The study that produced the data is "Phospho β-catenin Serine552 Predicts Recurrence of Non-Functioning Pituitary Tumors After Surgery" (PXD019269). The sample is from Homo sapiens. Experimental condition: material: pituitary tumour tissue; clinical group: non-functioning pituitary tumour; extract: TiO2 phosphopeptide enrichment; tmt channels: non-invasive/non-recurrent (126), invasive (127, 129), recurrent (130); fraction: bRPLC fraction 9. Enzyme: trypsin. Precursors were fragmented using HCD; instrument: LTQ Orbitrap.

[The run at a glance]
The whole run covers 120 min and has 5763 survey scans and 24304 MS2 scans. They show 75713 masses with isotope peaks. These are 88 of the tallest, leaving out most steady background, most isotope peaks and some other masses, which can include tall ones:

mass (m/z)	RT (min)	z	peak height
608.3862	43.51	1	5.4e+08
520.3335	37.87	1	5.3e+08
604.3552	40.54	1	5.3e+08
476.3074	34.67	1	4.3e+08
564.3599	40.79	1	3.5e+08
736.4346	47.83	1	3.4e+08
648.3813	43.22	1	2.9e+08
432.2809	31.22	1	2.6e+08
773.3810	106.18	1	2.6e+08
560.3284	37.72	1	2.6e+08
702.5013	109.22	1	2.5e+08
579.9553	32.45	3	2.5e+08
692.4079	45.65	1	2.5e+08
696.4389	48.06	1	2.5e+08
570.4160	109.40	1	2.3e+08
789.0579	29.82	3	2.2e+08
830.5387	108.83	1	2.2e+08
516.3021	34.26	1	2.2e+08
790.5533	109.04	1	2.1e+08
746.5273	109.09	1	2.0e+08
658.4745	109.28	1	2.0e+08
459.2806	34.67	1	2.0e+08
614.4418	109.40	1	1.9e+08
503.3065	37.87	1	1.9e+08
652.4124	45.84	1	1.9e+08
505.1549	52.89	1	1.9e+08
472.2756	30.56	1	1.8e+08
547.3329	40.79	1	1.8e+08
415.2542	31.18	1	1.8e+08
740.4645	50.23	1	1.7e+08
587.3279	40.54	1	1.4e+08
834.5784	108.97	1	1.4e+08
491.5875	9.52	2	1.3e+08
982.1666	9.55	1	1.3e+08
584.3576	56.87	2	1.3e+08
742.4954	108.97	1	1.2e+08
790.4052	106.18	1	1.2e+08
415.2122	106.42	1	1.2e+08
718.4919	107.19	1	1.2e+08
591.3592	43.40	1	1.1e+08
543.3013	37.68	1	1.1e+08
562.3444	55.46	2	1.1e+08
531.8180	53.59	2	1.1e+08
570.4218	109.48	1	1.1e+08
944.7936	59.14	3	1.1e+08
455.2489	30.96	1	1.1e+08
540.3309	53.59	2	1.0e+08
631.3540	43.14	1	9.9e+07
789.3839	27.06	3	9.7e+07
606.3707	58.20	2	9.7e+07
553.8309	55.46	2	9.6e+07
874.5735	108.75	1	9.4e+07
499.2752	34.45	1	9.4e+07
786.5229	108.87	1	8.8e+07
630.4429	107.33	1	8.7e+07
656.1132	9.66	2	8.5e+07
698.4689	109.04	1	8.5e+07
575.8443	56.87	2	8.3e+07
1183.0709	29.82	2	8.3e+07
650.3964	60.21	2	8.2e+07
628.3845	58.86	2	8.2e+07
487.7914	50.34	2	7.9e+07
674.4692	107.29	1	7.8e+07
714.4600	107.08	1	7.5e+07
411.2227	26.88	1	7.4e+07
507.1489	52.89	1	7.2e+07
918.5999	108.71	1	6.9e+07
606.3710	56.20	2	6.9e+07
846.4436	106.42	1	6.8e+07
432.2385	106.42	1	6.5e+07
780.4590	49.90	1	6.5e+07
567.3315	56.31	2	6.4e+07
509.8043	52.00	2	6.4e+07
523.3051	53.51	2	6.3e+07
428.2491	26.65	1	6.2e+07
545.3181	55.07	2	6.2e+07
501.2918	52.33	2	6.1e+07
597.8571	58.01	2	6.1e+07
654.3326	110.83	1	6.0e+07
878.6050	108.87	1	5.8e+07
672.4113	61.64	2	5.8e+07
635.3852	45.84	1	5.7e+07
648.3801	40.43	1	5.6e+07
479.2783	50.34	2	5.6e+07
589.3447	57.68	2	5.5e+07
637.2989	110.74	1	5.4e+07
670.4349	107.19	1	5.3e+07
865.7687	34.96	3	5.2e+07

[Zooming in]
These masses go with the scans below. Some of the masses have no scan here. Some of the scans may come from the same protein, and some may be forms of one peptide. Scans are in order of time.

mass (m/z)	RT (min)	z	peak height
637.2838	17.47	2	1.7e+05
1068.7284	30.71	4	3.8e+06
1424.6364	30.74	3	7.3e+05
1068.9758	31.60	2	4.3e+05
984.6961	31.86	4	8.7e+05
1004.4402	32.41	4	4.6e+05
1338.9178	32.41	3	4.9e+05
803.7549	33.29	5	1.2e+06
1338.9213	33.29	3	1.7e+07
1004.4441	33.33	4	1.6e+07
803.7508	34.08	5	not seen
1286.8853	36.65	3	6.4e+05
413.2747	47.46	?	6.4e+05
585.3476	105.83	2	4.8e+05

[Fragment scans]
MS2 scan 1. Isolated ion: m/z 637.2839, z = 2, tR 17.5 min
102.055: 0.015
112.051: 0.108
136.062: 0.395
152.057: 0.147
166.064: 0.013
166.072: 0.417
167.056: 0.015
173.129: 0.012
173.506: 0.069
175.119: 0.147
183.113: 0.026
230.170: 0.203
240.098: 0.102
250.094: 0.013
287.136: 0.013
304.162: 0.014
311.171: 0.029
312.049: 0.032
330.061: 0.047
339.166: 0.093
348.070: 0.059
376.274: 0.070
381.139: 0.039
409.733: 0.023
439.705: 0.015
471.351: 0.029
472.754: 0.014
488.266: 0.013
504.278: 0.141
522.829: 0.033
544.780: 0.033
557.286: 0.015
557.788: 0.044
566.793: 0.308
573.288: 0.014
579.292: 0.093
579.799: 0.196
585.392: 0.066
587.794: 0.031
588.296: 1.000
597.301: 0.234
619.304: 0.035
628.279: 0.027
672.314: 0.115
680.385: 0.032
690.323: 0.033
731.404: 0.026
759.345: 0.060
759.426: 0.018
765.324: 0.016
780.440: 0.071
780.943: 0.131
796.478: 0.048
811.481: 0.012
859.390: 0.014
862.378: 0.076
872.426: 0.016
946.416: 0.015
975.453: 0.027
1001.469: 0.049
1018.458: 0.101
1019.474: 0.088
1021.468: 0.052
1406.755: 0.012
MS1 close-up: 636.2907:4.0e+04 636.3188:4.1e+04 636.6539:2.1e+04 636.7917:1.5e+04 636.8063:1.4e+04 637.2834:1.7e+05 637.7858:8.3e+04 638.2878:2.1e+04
Fragment matches: 175.119 is y1, 304.162 is y2, 504.278 is y4, 619.304 is y5, 488.266 is b3, 287.136 is y2-NH3, 859.390 is y8-H3PO4, 557.286 is b4-H3PO4, 672.314 is b5-H3PO4, 759.345 is b6-H3PO4, 872.426 is b7-H3PO4, 1001.469 is b8-H3PO4, 588.296 is p-H3PO4^2, 628.279 is p-H2O^2, 102.055 is imm. E, 230.170 is whole tag
Assignment: (tmt)-SGNS(ph)DSIER
Certainty: 98%

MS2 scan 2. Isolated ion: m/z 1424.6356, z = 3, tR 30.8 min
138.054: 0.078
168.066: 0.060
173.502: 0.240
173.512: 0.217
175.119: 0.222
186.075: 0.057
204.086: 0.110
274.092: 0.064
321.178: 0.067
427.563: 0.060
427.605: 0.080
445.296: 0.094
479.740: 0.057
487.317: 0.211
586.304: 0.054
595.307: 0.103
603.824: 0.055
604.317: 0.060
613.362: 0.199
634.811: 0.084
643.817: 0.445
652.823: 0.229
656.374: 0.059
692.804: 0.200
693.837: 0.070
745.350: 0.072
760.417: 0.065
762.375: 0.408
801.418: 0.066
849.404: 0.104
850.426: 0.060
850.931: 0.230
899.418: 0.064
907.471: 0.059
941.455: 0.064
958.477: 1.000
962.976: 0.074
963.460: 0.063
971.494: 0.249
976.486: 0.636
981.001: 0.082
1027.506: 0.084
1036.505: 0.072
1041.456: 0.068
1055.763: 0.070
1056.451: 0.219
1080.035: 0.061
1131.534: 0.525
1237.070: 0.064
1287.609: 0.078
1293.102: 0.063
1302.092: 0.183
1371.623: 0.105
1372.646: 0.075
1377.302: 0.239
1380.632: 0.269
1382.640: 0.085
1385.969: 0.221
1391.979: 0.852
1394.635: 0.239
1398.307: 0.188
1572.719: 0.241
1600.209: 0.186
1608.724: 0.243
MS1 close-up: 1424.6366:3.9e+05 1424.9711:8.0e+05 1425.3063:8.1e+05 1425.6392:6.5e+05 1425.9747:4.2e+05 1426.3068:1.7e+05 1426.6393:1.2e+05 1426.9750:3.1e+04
Fragment matches: 175.119 is y1, 762.375 is y7, 849.404 is y8, 1131.534 is y11, 693.837 is y14^2, 1572.719 is y16, 1380.632 is y26^2, 1608.724 is y30^2, 487.317 is b2, 1056.451 is b7, 692.804 is b10^2, 899.418 is b14^2, 745.350 is y7-NH3, 1371.623 is y26-H2O^2, 1600.209 is y30-NH3^2, 613.362 is b4-H3PO4, 958.477 is b7-H3PO4, 479.740 is b7-H3PO4^2, 586.304 is b9-H3PO4^2, 643.817 is b10-H3PO4^2, 850.426 is b14-H3PO4^2, 971.494 is b16-H3PO4^2, 1237.070 is b20-H3PO4^2, 1394.635 is b23-H3PO4^2, 1391.979 is p-H3PO4^3
Assignment: (tmt)-TRGS(ph)ETDGRDQTIALEEC(cam)NQEGEPGTPANSPSSTSQR
Certainty: 55%
Competing matches: (tmt)-TRGSET(ph)DGRDQTIALEEC(cam)NQEGEPGTPANSPSSTSQR (30%); something else (15%)
The doubt is over which residue is modified.

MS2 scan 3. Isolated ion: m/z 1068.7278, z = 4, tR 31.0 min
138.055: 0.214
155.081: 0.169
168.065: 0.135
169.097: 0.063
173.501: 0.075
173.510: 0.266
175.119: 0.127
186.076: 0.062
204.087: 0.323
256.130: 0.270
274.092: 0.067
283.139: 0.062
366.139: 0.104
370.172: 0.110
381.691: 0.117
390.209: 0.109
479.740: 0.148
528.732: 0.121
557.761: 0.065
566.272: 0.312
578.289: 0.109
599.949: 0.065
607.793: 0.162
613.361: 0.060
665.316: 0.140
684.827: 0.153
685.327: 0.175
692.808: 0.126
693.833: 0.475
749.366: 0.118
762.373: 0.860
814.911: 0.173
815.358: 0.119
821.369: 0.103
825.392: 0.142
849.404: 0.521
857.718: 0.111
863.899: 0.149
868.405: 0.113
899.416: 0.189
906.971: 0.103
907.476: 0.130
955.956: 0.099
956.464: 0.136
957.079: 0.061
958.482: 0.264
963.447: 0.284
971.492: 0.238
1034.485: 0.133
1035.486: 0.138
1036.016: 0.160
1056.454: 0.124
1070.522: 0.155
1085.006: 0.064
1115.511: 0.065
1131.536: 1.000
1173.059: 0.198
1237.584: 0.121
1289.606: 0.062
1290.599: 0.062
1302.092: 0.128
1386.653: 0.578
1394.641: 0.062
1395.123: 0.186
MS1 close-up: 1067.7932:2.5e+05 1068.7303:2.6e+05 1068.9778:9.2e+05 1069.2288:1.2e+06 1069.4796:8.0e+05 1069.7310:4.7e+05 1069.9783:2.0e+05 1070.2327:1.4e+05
Fragment matches: 175.119 is y1, 390.209 is y3, 578.289 is y5, 665.316 is y6, 762.373 is y7, 381.691 is y7^2, 849.404 is y8, 963.447 is y9, 1034.485 is y10, 1131.536 is y11, 566.272 is y11^2, 1289.606 is y13, 1386.653 is y14, 693.833 is y14^2, 1056.454 is b7, 528.732 is b7^2, 692.808 is b10^2, 863.899 is b13^2, 899.416 is b14^2, 599.949 is b14^3, 955.956 is b15^2, 1085.006 is b17^2, 857.718 is b20^3, 557.761 is y11-NH3^2, 607.793 is y12-H2O^2, 684.827 is y14-H2O^2, 613.361 is b4-H3PO4, 958.482 is b7-H3PO4, 479.740 is b7-H3PO4^2, 814.911 is b13-H3PO4^2, 906.971 is b15-H3PO4^2, 971.492 is b16-H3PO4^2, 1036.016 is b17-H3PO4^2, 1173.059 is b19-H3PO4^2, 1394.641 is b23-H3PO4^2, 155.081 is PG internal, 169.097 is PA internal, 256.130 is PGT internal, 283.139 is PAN internal, 370.172 is PANS internal, 685.327 is y14-H2O^2 isotope, 907.476 is b15-H3PO4^2 isotope, 956.464 is b15^2 isotope, 1035.486 is y10 isotope, 1290.599 is y13 isotope
Assignment: (tmt)-T(ph)RGSETDGRDQTIALEEC(cam)NQEGEPGTPANSPSSTSQR
Certainty: 50%
Competing matches: (tmt)-TRGS(ph)ETDGRDQTIALEEC(cam)NQEGEPGTPANSPSSTSQR (40%); (tmt)-TRGSET(ph)DGRDQTIALEEC(cam)NQEGEPGTPANSPSSTSQR (5%)
The doubt is over which residue is modified.

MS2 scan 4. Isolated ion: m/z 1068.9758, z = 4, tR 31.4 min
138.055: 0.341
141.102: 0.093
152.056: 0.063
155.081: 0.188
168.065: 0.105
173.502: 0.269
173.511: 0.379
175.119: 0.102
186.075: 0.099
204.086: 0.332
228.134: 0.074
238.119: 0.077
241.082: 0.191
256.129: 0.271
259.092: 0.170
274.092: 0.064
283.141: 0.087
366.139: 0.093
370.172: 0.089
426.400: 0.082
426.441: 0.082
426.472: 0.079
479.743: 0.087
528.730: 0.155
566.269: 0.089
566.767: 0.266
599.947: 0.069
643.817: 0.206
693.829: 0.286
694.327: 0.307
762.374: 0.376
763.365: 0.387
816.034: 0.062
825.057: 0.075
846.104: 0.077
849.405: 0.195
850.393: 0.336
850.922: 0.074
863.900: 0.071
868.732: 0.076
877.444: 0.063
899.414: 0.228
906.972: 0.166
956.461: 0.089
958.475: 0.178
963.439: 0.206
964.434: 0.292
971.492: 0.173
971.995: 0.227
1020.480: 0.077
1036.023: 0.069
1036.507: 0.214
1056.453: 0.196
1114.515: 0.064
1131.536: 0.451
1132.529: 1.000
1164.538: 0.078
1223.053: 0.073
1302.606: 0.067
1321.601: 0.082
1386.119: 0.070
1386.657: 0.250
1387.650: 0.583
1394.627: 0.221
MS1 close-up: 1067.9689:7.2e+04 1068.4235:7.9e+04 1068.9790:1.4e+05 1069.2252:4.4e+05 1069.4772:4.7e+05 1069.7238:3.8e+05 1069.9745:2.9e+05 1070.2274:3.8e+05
Fragment matches: 175.119 is y1, 762.374 is y7, 849.405 is y8, 963.439 is y9, 1131.536 is y11, 566.269 is y11^2, 1386.657 is y14, 693.829 is y14^2, 1056.453 is b7, 528.730 is b7^2, 863.900 is b13^2, 899.414 is b14^2, 599.947 is b14^3, 1020.480 is b16^2, 1114.515 is y11-NH3, 958.475 is b7-H3PO4, 479.743 is b7-H3PO4^2, 643.817 is b10-H3PO4^2, 906.972 is b15-H3PO4^2, 971.492 is b16-H3PO4^2, 1036.023 is b17-H3PO4^2, 1394.627 is b23-H3PO4^2, 238.119 is PGT-H2O internal, 256.129 is PGT internal, 283.141 is PAN internal, 370.172 is PANS internal, 566.767 is y11^2 isotope, 694.327 is y14^2 isotope, 964.434 is y9 isotope, 971.995 is b16-H3PO4^2 isotope, 1387.650 is y14 isotope
Assignment: (tmt)-TRGS(ph)ETDGRDQTIALEEC(cam)NQEGEPGTPANSPSSTSQR isolated at M+1
Certainty: 35%
Competing matches: (tmt)-T(ph)RGSETDGRDQTIALEEC(cam)NQEGEPGTPANSPSSTSQR isolated at M+1 (20%); (tmt)-T(ph)RGSETDGRDQTIALEEC(cam)N(deam)QEGEPGTPANSPSSTSQR (15%); (tmt)-T(ph)RGSETDGRDQTIALEEC(cam)NQEGEPGTPAN(deam)SPSSTSQR (15%); something else (15%)

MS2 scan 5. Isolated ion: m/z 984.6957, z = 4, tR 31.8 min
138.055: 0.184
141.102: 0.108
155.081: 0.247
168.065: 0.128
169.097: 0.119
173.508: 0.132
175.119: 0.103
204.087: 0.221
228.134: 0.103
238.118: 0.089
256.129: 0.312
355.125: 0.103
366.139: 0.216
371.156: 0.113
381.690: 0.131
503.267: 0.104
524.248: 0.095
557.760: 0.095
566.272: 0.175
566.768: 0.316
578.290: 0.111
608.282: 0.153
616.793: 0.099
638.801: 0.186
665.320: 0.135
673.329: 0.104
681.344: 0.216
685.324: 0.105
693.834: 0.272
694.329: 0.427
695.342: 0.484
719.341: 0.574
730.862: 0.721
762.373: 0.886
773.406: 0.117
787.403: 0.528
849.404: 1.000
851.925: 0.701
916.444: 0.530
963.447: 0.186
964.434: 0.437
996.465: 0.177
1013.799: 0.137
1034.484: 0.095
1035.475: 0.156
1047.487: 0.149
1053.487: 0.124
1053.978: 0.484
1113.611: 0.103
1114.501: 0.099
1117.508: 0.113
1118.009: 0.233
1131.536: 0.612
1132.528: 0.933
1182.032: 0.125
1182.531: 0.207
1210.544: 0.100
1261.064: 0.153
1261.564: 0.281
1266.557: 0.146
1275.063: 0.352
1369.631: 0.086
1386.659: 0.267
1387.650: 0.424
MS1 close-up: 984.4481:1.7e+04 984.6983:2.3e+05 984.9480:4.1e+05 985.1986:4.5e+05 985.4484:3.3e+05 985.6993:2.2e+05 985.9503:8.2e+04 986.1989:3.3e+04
Fragment matches: 175.119 is y1, 578.290 is y5, 665.320 is y6, 762.373 is y7, 381.690 is y7^2, 849.404 is y8, 964.434 is y9, 1035.475 is y10, 1132.528 is y11, 566.768 is y11^2, 1387.650 is y14, 694.329 is y14^2, 503.267 is b3, 719.341 is b5, 1047.487 is b8, 524.248 is b8^2, 638.801 is b10^2, 695.342 is b11^2, 730.862 is b12^2, 787.403 is b13^2, 851.925 is b14^2, 916.444 is b15^2, 996.465 is b16^2, 1053.487 is b17^2, 1117.508 is b18^2, 1182.032 is b19^2, 1210.544 is b20^2, 1275.063 is b21^2, 1114.501 is y11-H2O, 557.760 is y11-H2O^2, 608.282 is y12-H2O^2, 1369.631 is y14-H2O, 685.324 is y14-H2O^2, 1266.557 is b21-NH3^2, 141.102 is PA-CO internal, 155.081 is PG internal, 169.097 is PA internal, 238.118 is PGT-H2O internal, 256.129 is PGT internal, 371.156 is PAN(deam)S internal, 1118.009 is b18^2 isotope, 1182.531 is b19^2 isotope
Assignment: (tmt)-GSETDGRDQTIALEEC(cam)NQEGEPGTPAN(deam)SPSSTSQR
Certainty: 40%
Competing matches: (tmt)-GSETDGRDQTIALEEC(cam)N(deam)QEGEPGTPANSPSSTSQR (25%); (tmt)-GSETDGRDQTIALEEC(cam)NQEGEPGTPANSPSSTSQR isolated at M+1 (15%); something else (20%)

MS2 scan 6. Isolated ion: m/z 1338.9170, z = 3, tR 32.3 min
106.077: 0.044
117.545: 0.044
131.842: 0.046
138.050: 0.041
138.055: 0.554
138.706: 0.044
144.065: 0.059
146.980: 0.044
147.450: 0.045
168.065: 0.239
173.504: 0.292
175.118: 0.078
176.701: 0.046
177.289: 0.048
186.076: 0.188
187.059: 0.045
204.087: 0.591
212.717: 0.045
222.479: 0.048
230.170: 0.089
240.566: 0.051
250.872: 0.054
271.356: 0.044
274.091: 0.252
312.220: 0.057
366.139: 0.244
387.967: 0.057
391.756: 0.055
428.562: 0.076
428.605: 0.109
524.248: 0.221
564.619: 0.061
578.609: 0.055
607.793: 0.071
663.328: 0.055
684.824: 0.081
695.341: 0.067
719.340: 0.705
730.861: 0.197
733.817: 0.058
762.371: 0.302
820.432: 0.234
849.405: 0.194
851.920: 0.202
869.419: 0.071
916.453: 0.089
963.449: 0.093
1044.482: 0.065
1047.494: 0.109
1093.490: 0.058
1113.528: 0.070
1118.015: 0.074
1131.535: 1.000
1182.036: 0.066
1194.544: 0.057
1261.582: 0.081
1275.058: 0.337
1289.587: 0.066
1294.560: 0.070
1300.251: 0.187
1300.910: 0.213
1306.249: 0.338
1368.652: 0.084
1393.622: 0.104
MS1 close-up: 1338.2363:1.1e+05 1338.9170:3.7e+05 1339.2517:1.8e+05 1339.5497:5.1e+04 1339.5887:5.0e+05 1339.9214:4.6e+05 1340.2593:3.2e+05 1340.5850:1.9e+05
Fragment matches: 175.118 is y1, 762.371 is y7, 849.405 is y8, 963.449 is y9, 1131.535 is y11, 733.817 is y14^2, 719.340 is b5, 1047.494 is b8, 524.248 is b8^2, 695.341 is b11^2, 730.861 is b12^2, 851.920 is b14^2, 916.453 is b15^2, 1182.036 is b19^2, 1275.058 is b21^2, 1113.528 is y11-H2O, 607.793 is y12-H3PO4^2, 1368.652 is y14-H3PO4, 684.824 is y14-H3PO4^2, 1044.482 is b17-H2O^2, 1393.622 is b24-H3PO4^2, 1306.249 is p-H3PO4^3, 230.170 is whole tag
Assignment: (tmt)-GSETDGRDQTIALEEC(cam)NQEGEPGT(ph)PANSPSSTSQR
Certainty: 90%

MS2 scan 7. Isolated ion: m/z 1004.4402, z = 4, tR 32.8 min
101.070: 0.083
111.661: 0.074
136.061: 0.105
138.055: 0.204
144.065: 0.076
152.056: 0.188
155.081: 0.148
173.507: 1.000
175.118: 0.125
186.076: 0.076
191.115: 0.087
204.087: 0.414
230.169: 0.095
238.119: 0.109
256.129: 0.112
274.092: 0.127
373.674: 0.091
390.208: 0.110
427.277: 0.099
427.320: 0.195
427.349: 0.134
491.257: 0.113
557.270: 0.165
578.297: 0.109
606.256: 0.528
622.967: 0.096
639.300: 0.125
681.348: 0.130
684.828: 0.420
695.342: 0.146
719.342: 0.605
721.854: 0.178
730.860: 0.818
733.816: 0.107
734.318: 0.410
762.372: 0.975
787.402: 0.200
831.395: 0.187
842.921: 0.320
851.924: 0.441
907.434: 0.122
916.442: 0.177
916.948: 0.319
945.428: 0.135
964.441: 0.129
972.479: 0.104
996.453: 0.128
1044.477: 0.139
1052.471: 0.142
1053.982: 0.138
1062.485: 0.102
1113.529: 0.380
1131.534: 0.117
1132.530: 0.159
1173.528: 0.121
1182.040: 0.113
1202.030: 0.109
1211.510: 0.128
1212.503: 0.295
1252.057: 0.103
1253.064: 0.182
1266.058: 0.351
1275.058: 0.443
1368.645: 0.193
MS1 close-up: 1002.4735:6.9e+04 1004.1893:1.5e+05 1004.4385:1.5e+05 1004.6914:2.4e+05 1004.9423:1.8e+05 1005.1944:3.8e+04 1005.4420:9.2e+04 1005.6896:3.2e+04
Same neutral mass as scan 6, at another charge and at about the same time. A modification may sit on another residue here, which would move the fragments between the two sites. Recurring here: that scan's b12^2, b14^2, b15^2, b19^2, b21^2, y1, y7 and y14^2.
Fragment matches: 175.118 is y1, 390.208 is y3, 491.257 is y4, 762.372 is y7, 1211.510 is y11, 606.256 is y11^2, 733.816 is y14^2, 719.342 is b5, 695.342 is b11^2, 730.860 is b12^2, 787.402 is b13^2, 851.924 is b14^2, 916.442 is b15^2, 996.453 is b16^2, 1182.040 is b19^2, 1275.058 is b21^2, 831.395 is y8-H3PO4, 945.428 is y9-H3PO4, 1113.529 is y11-H3PO4, 557.270 is y11-H3PO4^2, 1368.645 is y14-H3PO4, 684.828 is y14-H3PO4^2, 721.854 is b12-H2O^2, 842.921 is b14-H2O^2, 907.434 is b15-H2O^2, 1044.477 is b17-H2O^2, 1173.528 is b19-NH3^2, 1202.030 is b20-NH3^2, 1266.058 is b21-H2O^2, 155.081 is PG internal, 238.119 is PGT-H2O internal, 256.129 is PGT internal, 101.070 is imm. Q, 230.169 is whole tag, 916.948 is b15^2 isotope
Assignment: (tmt)-GSETDGRDQTIALEEC(cam)NQEGEPGTPANS(ph)PSSTSQR
Certainty: 98%

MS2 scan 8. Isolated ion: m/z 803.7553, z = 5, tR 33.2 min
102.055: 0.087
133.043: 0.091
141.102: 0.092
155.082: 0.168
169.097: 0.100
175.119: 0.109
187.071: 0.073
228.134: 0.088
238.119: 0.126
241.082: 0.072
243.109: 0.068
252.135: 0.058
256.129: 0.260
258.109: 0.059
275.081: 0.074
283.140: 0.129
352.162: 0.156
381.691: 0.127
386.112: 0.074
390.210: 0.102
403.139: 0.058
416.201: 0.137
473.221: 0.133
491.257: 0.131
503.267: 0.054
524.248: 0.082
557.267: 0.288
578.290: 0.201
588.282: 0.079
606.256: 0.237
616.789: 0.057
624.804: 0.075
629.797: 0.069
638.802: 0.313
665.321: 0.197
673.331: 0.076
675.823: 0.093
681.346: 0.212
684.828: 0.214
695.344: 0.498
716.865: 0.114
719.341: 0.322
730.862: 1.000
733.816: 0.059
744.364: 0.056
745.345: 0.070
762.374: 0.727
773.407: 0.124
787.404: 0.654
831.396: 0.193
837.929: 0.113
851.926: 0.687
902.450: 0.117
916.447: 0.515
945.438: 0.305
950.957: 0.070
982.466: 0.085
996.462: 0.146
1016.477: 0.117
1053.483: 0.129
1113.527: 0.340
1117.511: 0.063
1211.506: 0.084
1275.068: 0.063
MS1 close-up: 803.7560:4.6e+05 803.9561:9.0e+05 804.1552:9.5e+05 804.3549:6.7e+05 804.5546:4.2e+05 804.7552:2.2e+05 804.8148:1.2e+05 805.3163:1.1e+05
The same neutral mass as scan 7, at another charge and at about the same time. Shared peaks include scan 7's b21^2, y1, y3, y4, y7, y11, y11^2 and y14^2.
Fragment matches: 175.119 is y1, 390.210 is y3, 491.257 is y4, 578.290 is y5, 665.321 is y6, 762.374 is y7, 381.691 is y7^2, 1211.506 is y11, 606.256 is y11^2, 733.816 is y14^2, 503.267 is b3, 719.341 is b5, 524.248 is b8^2, 588.282 is b9^2, 638.802 is b10^2, 695.344 is b11^2, 730.862 is b12^2, 787.404 is b13^2, 851.926 is b14^2, 916.447 is b15^2, 996.462 is b16^2, 1053.483 is b17^2, 1117.511 is b18^2, 1275.068 is b21^2, 744.364 is y7-H2O, 745.345 is y7-NH3, 831.396 is y8-H3PO4, 416.201 is y8-H3PO4^2, 945.438 is y9-H3PO4, 473.221 is y9-H3PO4^2, 1016.477 is y10-H3PO4, 1113.527 is y11-H3PO4, 557.267 is y11-H3PO4^2, 684.828 is y14-H3PO4^2, 629.797 is b10-H2O^2, 141.102 is PA-CO internal, 155.082 is PG internal, 169.097 is PA internal, 187.071 is EG internal, 238.119 is PGT-H2O internal, 243.109 is NQ internal, 256.129 is PGT internal, 258.109 is QE internal, 275.081 is C(cam)N internal, 283.140 is PAN internal, 403.139 is C(cam)NQ internal, 102.055 is imm. E, 133.043 is imm. C(cam)
Assignment: (tmt)-GSETDGRDQTIALEEC(cam)NQEGEPGTPANS(ph)PSSTSQR
Certainty: 99%

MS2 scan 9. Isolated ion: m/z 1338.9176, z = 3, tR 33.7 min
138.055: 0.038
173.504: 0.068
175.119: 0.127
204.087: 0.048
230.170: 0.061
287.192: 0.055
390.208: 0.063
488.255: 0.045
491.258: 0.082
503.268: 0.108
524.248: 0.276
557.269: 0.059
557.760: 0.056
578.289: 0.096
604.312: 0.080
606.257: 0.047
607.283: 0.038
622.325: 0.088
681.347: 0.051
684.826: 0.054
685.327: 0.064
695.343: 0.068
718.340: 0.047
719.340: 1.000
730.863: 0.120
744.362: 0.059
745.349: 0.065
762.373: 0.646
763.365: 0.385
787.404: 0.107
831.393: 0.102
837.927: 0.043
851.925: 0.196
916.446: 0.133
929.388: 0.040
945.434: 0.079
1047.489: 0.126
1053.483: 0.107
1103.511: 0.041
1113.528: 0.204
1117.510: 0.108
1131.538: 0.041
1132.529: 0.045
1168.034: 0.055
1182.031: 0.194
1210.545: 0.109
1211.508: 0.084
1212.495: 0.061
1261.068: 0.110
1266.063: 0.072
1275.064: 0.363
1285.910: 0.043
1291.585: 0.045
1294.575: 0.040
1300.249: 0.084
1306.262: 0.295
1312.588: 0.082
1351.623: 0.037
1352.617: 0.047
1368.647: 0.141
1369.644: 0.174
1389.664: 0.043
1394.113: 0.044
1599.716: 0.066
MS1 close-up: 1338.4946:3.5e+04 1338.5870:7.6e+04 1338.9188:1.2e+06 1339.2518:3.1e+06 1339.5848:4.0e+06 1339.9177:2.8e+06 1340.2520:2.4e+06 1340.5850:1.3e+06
The same neutral mass as scan 7, in a different charge state. Shared peaks include that scan's b19^2, b21^2, y1, y3, y4, y7, y11 and y11^2.
Fragment matches: 175.119 is y1, 390.208 is y3, 491.258 is y4, 578.289 is y5, 762.373 is y7, 1211.508 is y11, 606.257 is y11^2, 287.192 is b1, 503.268 is b3, 604.312 is b4, 719.340 is b5, 1047.489 is b8, 524.248 is b8^2, 695.343 is b11^2, 730.863 is b12^2, 787.404 is b13^2, 851.925 is b14^2, 916.446 is b15^2, 1053.483 is b17^2, 1117.510 is b18^2, 1182.031 is b19^2, 1210.545 is b20^2, 1275.064 is b21^2, 744.362 is y7-H2O, 745.349 is y7-NH3, 831.393 is y8-H3PO4, 945.434 is y9-H3PO4, 1113.528 is y11-H3PO4, 557.269 is y11-H3PO4^2, 1368.647 is y14-H3PO4, 684.826 is y14-H3PO4^2, 1599.716 is y30-H3PO4^2, 1266.063 is b21-H2O^2, 1394.113 is b24-NH3^2, 1306.262 is p-H3PO4^3, 230.170 is whole tag, 685.327 is y14-H3PO4^2 isotope, 1369.644 is y14-H3PO4 isotope
Assignment: (tmt)-GSETDGRDQTIALEEC(cam)NQEGEPGTPANS(ph)PSSTSQR
Certainty: 99%

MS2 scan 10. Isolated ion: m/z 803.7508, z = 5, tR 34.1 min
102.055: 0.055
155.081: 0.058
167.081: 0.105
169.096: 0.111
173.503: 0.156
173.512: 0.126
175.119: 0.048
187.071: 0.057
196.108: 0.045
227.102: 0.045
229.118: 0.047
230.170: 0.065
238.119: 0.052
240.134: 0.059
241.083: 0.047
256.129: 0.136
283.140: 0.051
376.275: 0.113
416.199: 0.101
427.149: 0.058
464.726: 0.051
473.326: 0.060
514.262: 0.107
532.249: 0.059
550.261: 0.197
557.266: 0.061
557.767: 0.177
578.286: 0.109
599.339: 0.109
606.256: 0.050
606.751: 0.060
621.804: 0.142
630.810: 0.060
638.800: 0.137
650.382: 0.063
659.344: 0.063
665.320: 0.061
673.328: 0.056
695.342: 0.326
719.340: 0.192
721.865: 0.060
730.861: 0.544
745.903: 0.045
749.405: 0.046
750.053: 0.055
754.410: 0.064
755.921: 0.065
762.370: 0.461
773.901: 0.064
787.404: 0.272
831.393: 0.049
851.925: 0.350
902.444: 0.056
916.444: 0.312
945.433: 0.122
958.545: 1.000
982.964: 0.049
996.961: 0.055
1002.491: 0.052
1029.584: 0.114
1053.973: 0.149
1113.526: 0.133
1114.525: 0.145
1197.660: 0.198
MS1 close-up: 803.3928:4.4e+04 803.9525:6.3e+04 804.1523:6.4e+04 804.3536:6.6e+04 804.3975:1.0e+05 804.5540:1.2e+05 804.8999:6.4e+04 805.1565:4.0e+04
The same neutral mass as scan 6, at another charge, but 2 min later. A modification may sit on another residue here, which would move the fragments between the two sites. Shared peaks include that scan's b5, b11^2, b12^2, b14^2, b15^2, y1 and y7.
Fragment matches: 175.119 is y1, 578.286 is y5, 665.320 is y6, 762.370 is y7, 606.256 is y11^2, 719.340 is b5, 638.800 is b10^2, 695.342 is b11^2, 730.861 is b12^2, 787.404 is b13^2, 851.925 is b14^2, 916.444 is b15^2, 831.393 is y8-H3PO4, 416.199 is y8-H3PO4^2, 945.433 is y9-H3PO4, 1113.526 is y11-H3PO4, 557.266 is y11-H3PO4^2, 155.081 is PG internal, 169.096 is PA internal, 187.071 is EG internal, 227.102 is EP internal, 238.119 is PGT-H2O internal, 256.129 is PGT internal, 283.140 is PAN internal, 102.055 is imm. E, 230.170 is whole tag, 1114.525 is y11-H3PO4 isotope
Assignment: (tmt)-GSETDGRDQTIALEEC(cam)NQEGEPGTPANS(ph)PSSTSQR
Certainty: 90%

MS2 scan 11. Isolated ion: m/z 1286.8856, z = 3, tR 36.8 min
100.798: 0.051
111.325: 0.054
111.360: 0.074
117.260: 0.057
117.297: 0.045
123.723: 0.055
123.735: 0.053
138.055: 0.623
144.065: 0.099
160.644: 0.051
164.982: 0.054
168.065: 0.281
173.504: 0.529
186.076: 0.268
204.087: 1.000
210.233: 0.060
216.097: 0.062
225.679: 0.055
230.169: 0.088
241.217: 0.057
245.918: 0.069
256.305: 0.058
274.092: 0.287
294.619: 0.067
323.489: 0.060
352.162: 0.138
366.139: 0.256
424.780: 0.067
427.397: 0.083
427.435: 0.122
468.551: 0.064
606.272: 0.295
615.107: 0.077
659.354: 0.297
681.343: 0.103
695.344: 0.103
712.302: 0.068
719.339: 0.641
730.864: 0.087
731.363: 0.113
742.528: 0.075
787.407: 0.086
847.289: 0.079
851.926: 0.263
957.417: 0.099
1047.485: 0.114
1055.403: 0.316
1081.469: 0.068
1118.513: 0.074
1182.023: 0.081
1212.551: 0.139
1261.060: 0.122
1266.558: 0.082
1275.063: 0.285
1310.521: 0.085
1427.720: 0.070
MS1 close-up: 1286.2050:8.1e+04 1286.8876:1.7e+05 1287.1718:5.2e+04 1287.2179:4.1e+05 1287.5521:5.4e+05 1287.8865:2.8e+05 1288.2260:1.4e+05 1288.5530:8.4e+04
Compared with scan 10, this peptide measures about 156.08 Da lighter. Shared peaks include scan 10's b5, b11^2, b12^2, b13^2 and b14^2. Moved by the same mass: that scan's y7 to 606.272 (y6 here).
Fragment matches: 606.272 is y6, 1055.403 is y10, 1310.521 is y13, 719.339 is b5, 1047.485 is b8, 695.344 is b11^2, 730.864 is b12^2, 787.407 is b13^2, 851.926 is b14^2, 1182.023 is b19^2, 1275.063 is b21^2, 216.097 is y2-H2O, 957.417 is y10-H3PO4, 1212.551 is y13-H3PO4, 1266.558 is b21-NH3^2, 230.169 is whole tag, 731.363 is b12^2 isotope
Assignment: (tmt)-GSETDGRDQTIALEEC(cam)NQEGEPGTPANS(ph)PSSTSQ
Certainty: 85%
Competing matches: something else (15%)

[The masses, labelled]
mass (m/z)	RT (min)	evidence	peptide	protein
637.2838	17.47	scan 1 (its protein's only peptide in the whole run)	(tmt)-SGNS(ph)DSIER	APTX (rests on one peptide)
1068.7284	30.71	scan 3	(tmt)-T(ph)RGSETDGRDQTIALEEC(cam)NQEGEPGTPANSPSSTSQR (site uncertain)	IGSF1
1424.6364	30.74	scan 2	(tmt)-TRGS(ph)ETDGRDQTIALEEC(cam)NQEGEPGTPANSPSSTSQR (site uncertain)	IGSF1
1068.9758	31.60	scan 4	(tmt)-TRGS(ph)ETDGRDQTIALEEC(cam)NQEGEPGTPANSPSSTSQR isolated at M+1 (only a guess)	IGSF1, if the peptide is right
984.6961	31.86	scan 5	(tmt)-GSETDGRDQTIALEEC(cam)NQEGEPGTPAN(deam)SPSSTSQR (only a guess)	IGSF1, if the peptide is right
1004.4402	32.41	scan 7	(tmt)-GSETDGRDQTIALEEC(cam)NQEGEPGTPANS(ph)PSSTSQR	IGSF1
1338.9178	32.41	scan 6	(tmt)-GSETDGRDQTIALEEC(cam)NQEGEPGT(ph)PANSPSSTSQR	IGSF1
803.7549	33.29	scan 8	(tmt)-GSETDGRDQTIALEEC(cam)NQEGEPGTPANS(ph)PSSTSQR	IGSF1
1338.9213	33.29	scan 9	(tmt)-GSETDGRDQTIALEEC(cam)NQEGEPGTPANS(ph)PSSTSQR	IGSF1
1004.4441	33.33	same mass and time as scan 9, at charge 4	(tmt)-GSETDGRDQTIALEEC(cam)NQEGEPGTPANS(ph)PSSTSQR	IGSF1
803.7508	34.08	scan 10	(tmt)-GSETDGRDQTIALEEC(cam)NQEGEPGTPANS(ph)PSSTSQR	IGSF1
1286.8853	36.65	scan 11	(tmt)-GSETDGRDQTIALEEC(cam)NQEGEPGTPANS(ph)PSSTSQ	IGSF1
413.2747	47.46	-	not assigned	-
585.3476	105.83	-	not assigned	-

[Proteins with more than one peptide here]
- Scans 2, 3, 6, 7, 8, 9, 10 and 11: 3 peptides of Immunoglobulin superfamily member 1 (IGSF1, Q8N6C5). These scans cover residues 1291-1327 of its 1336 residues. Scans 4 and 5 may belong here too.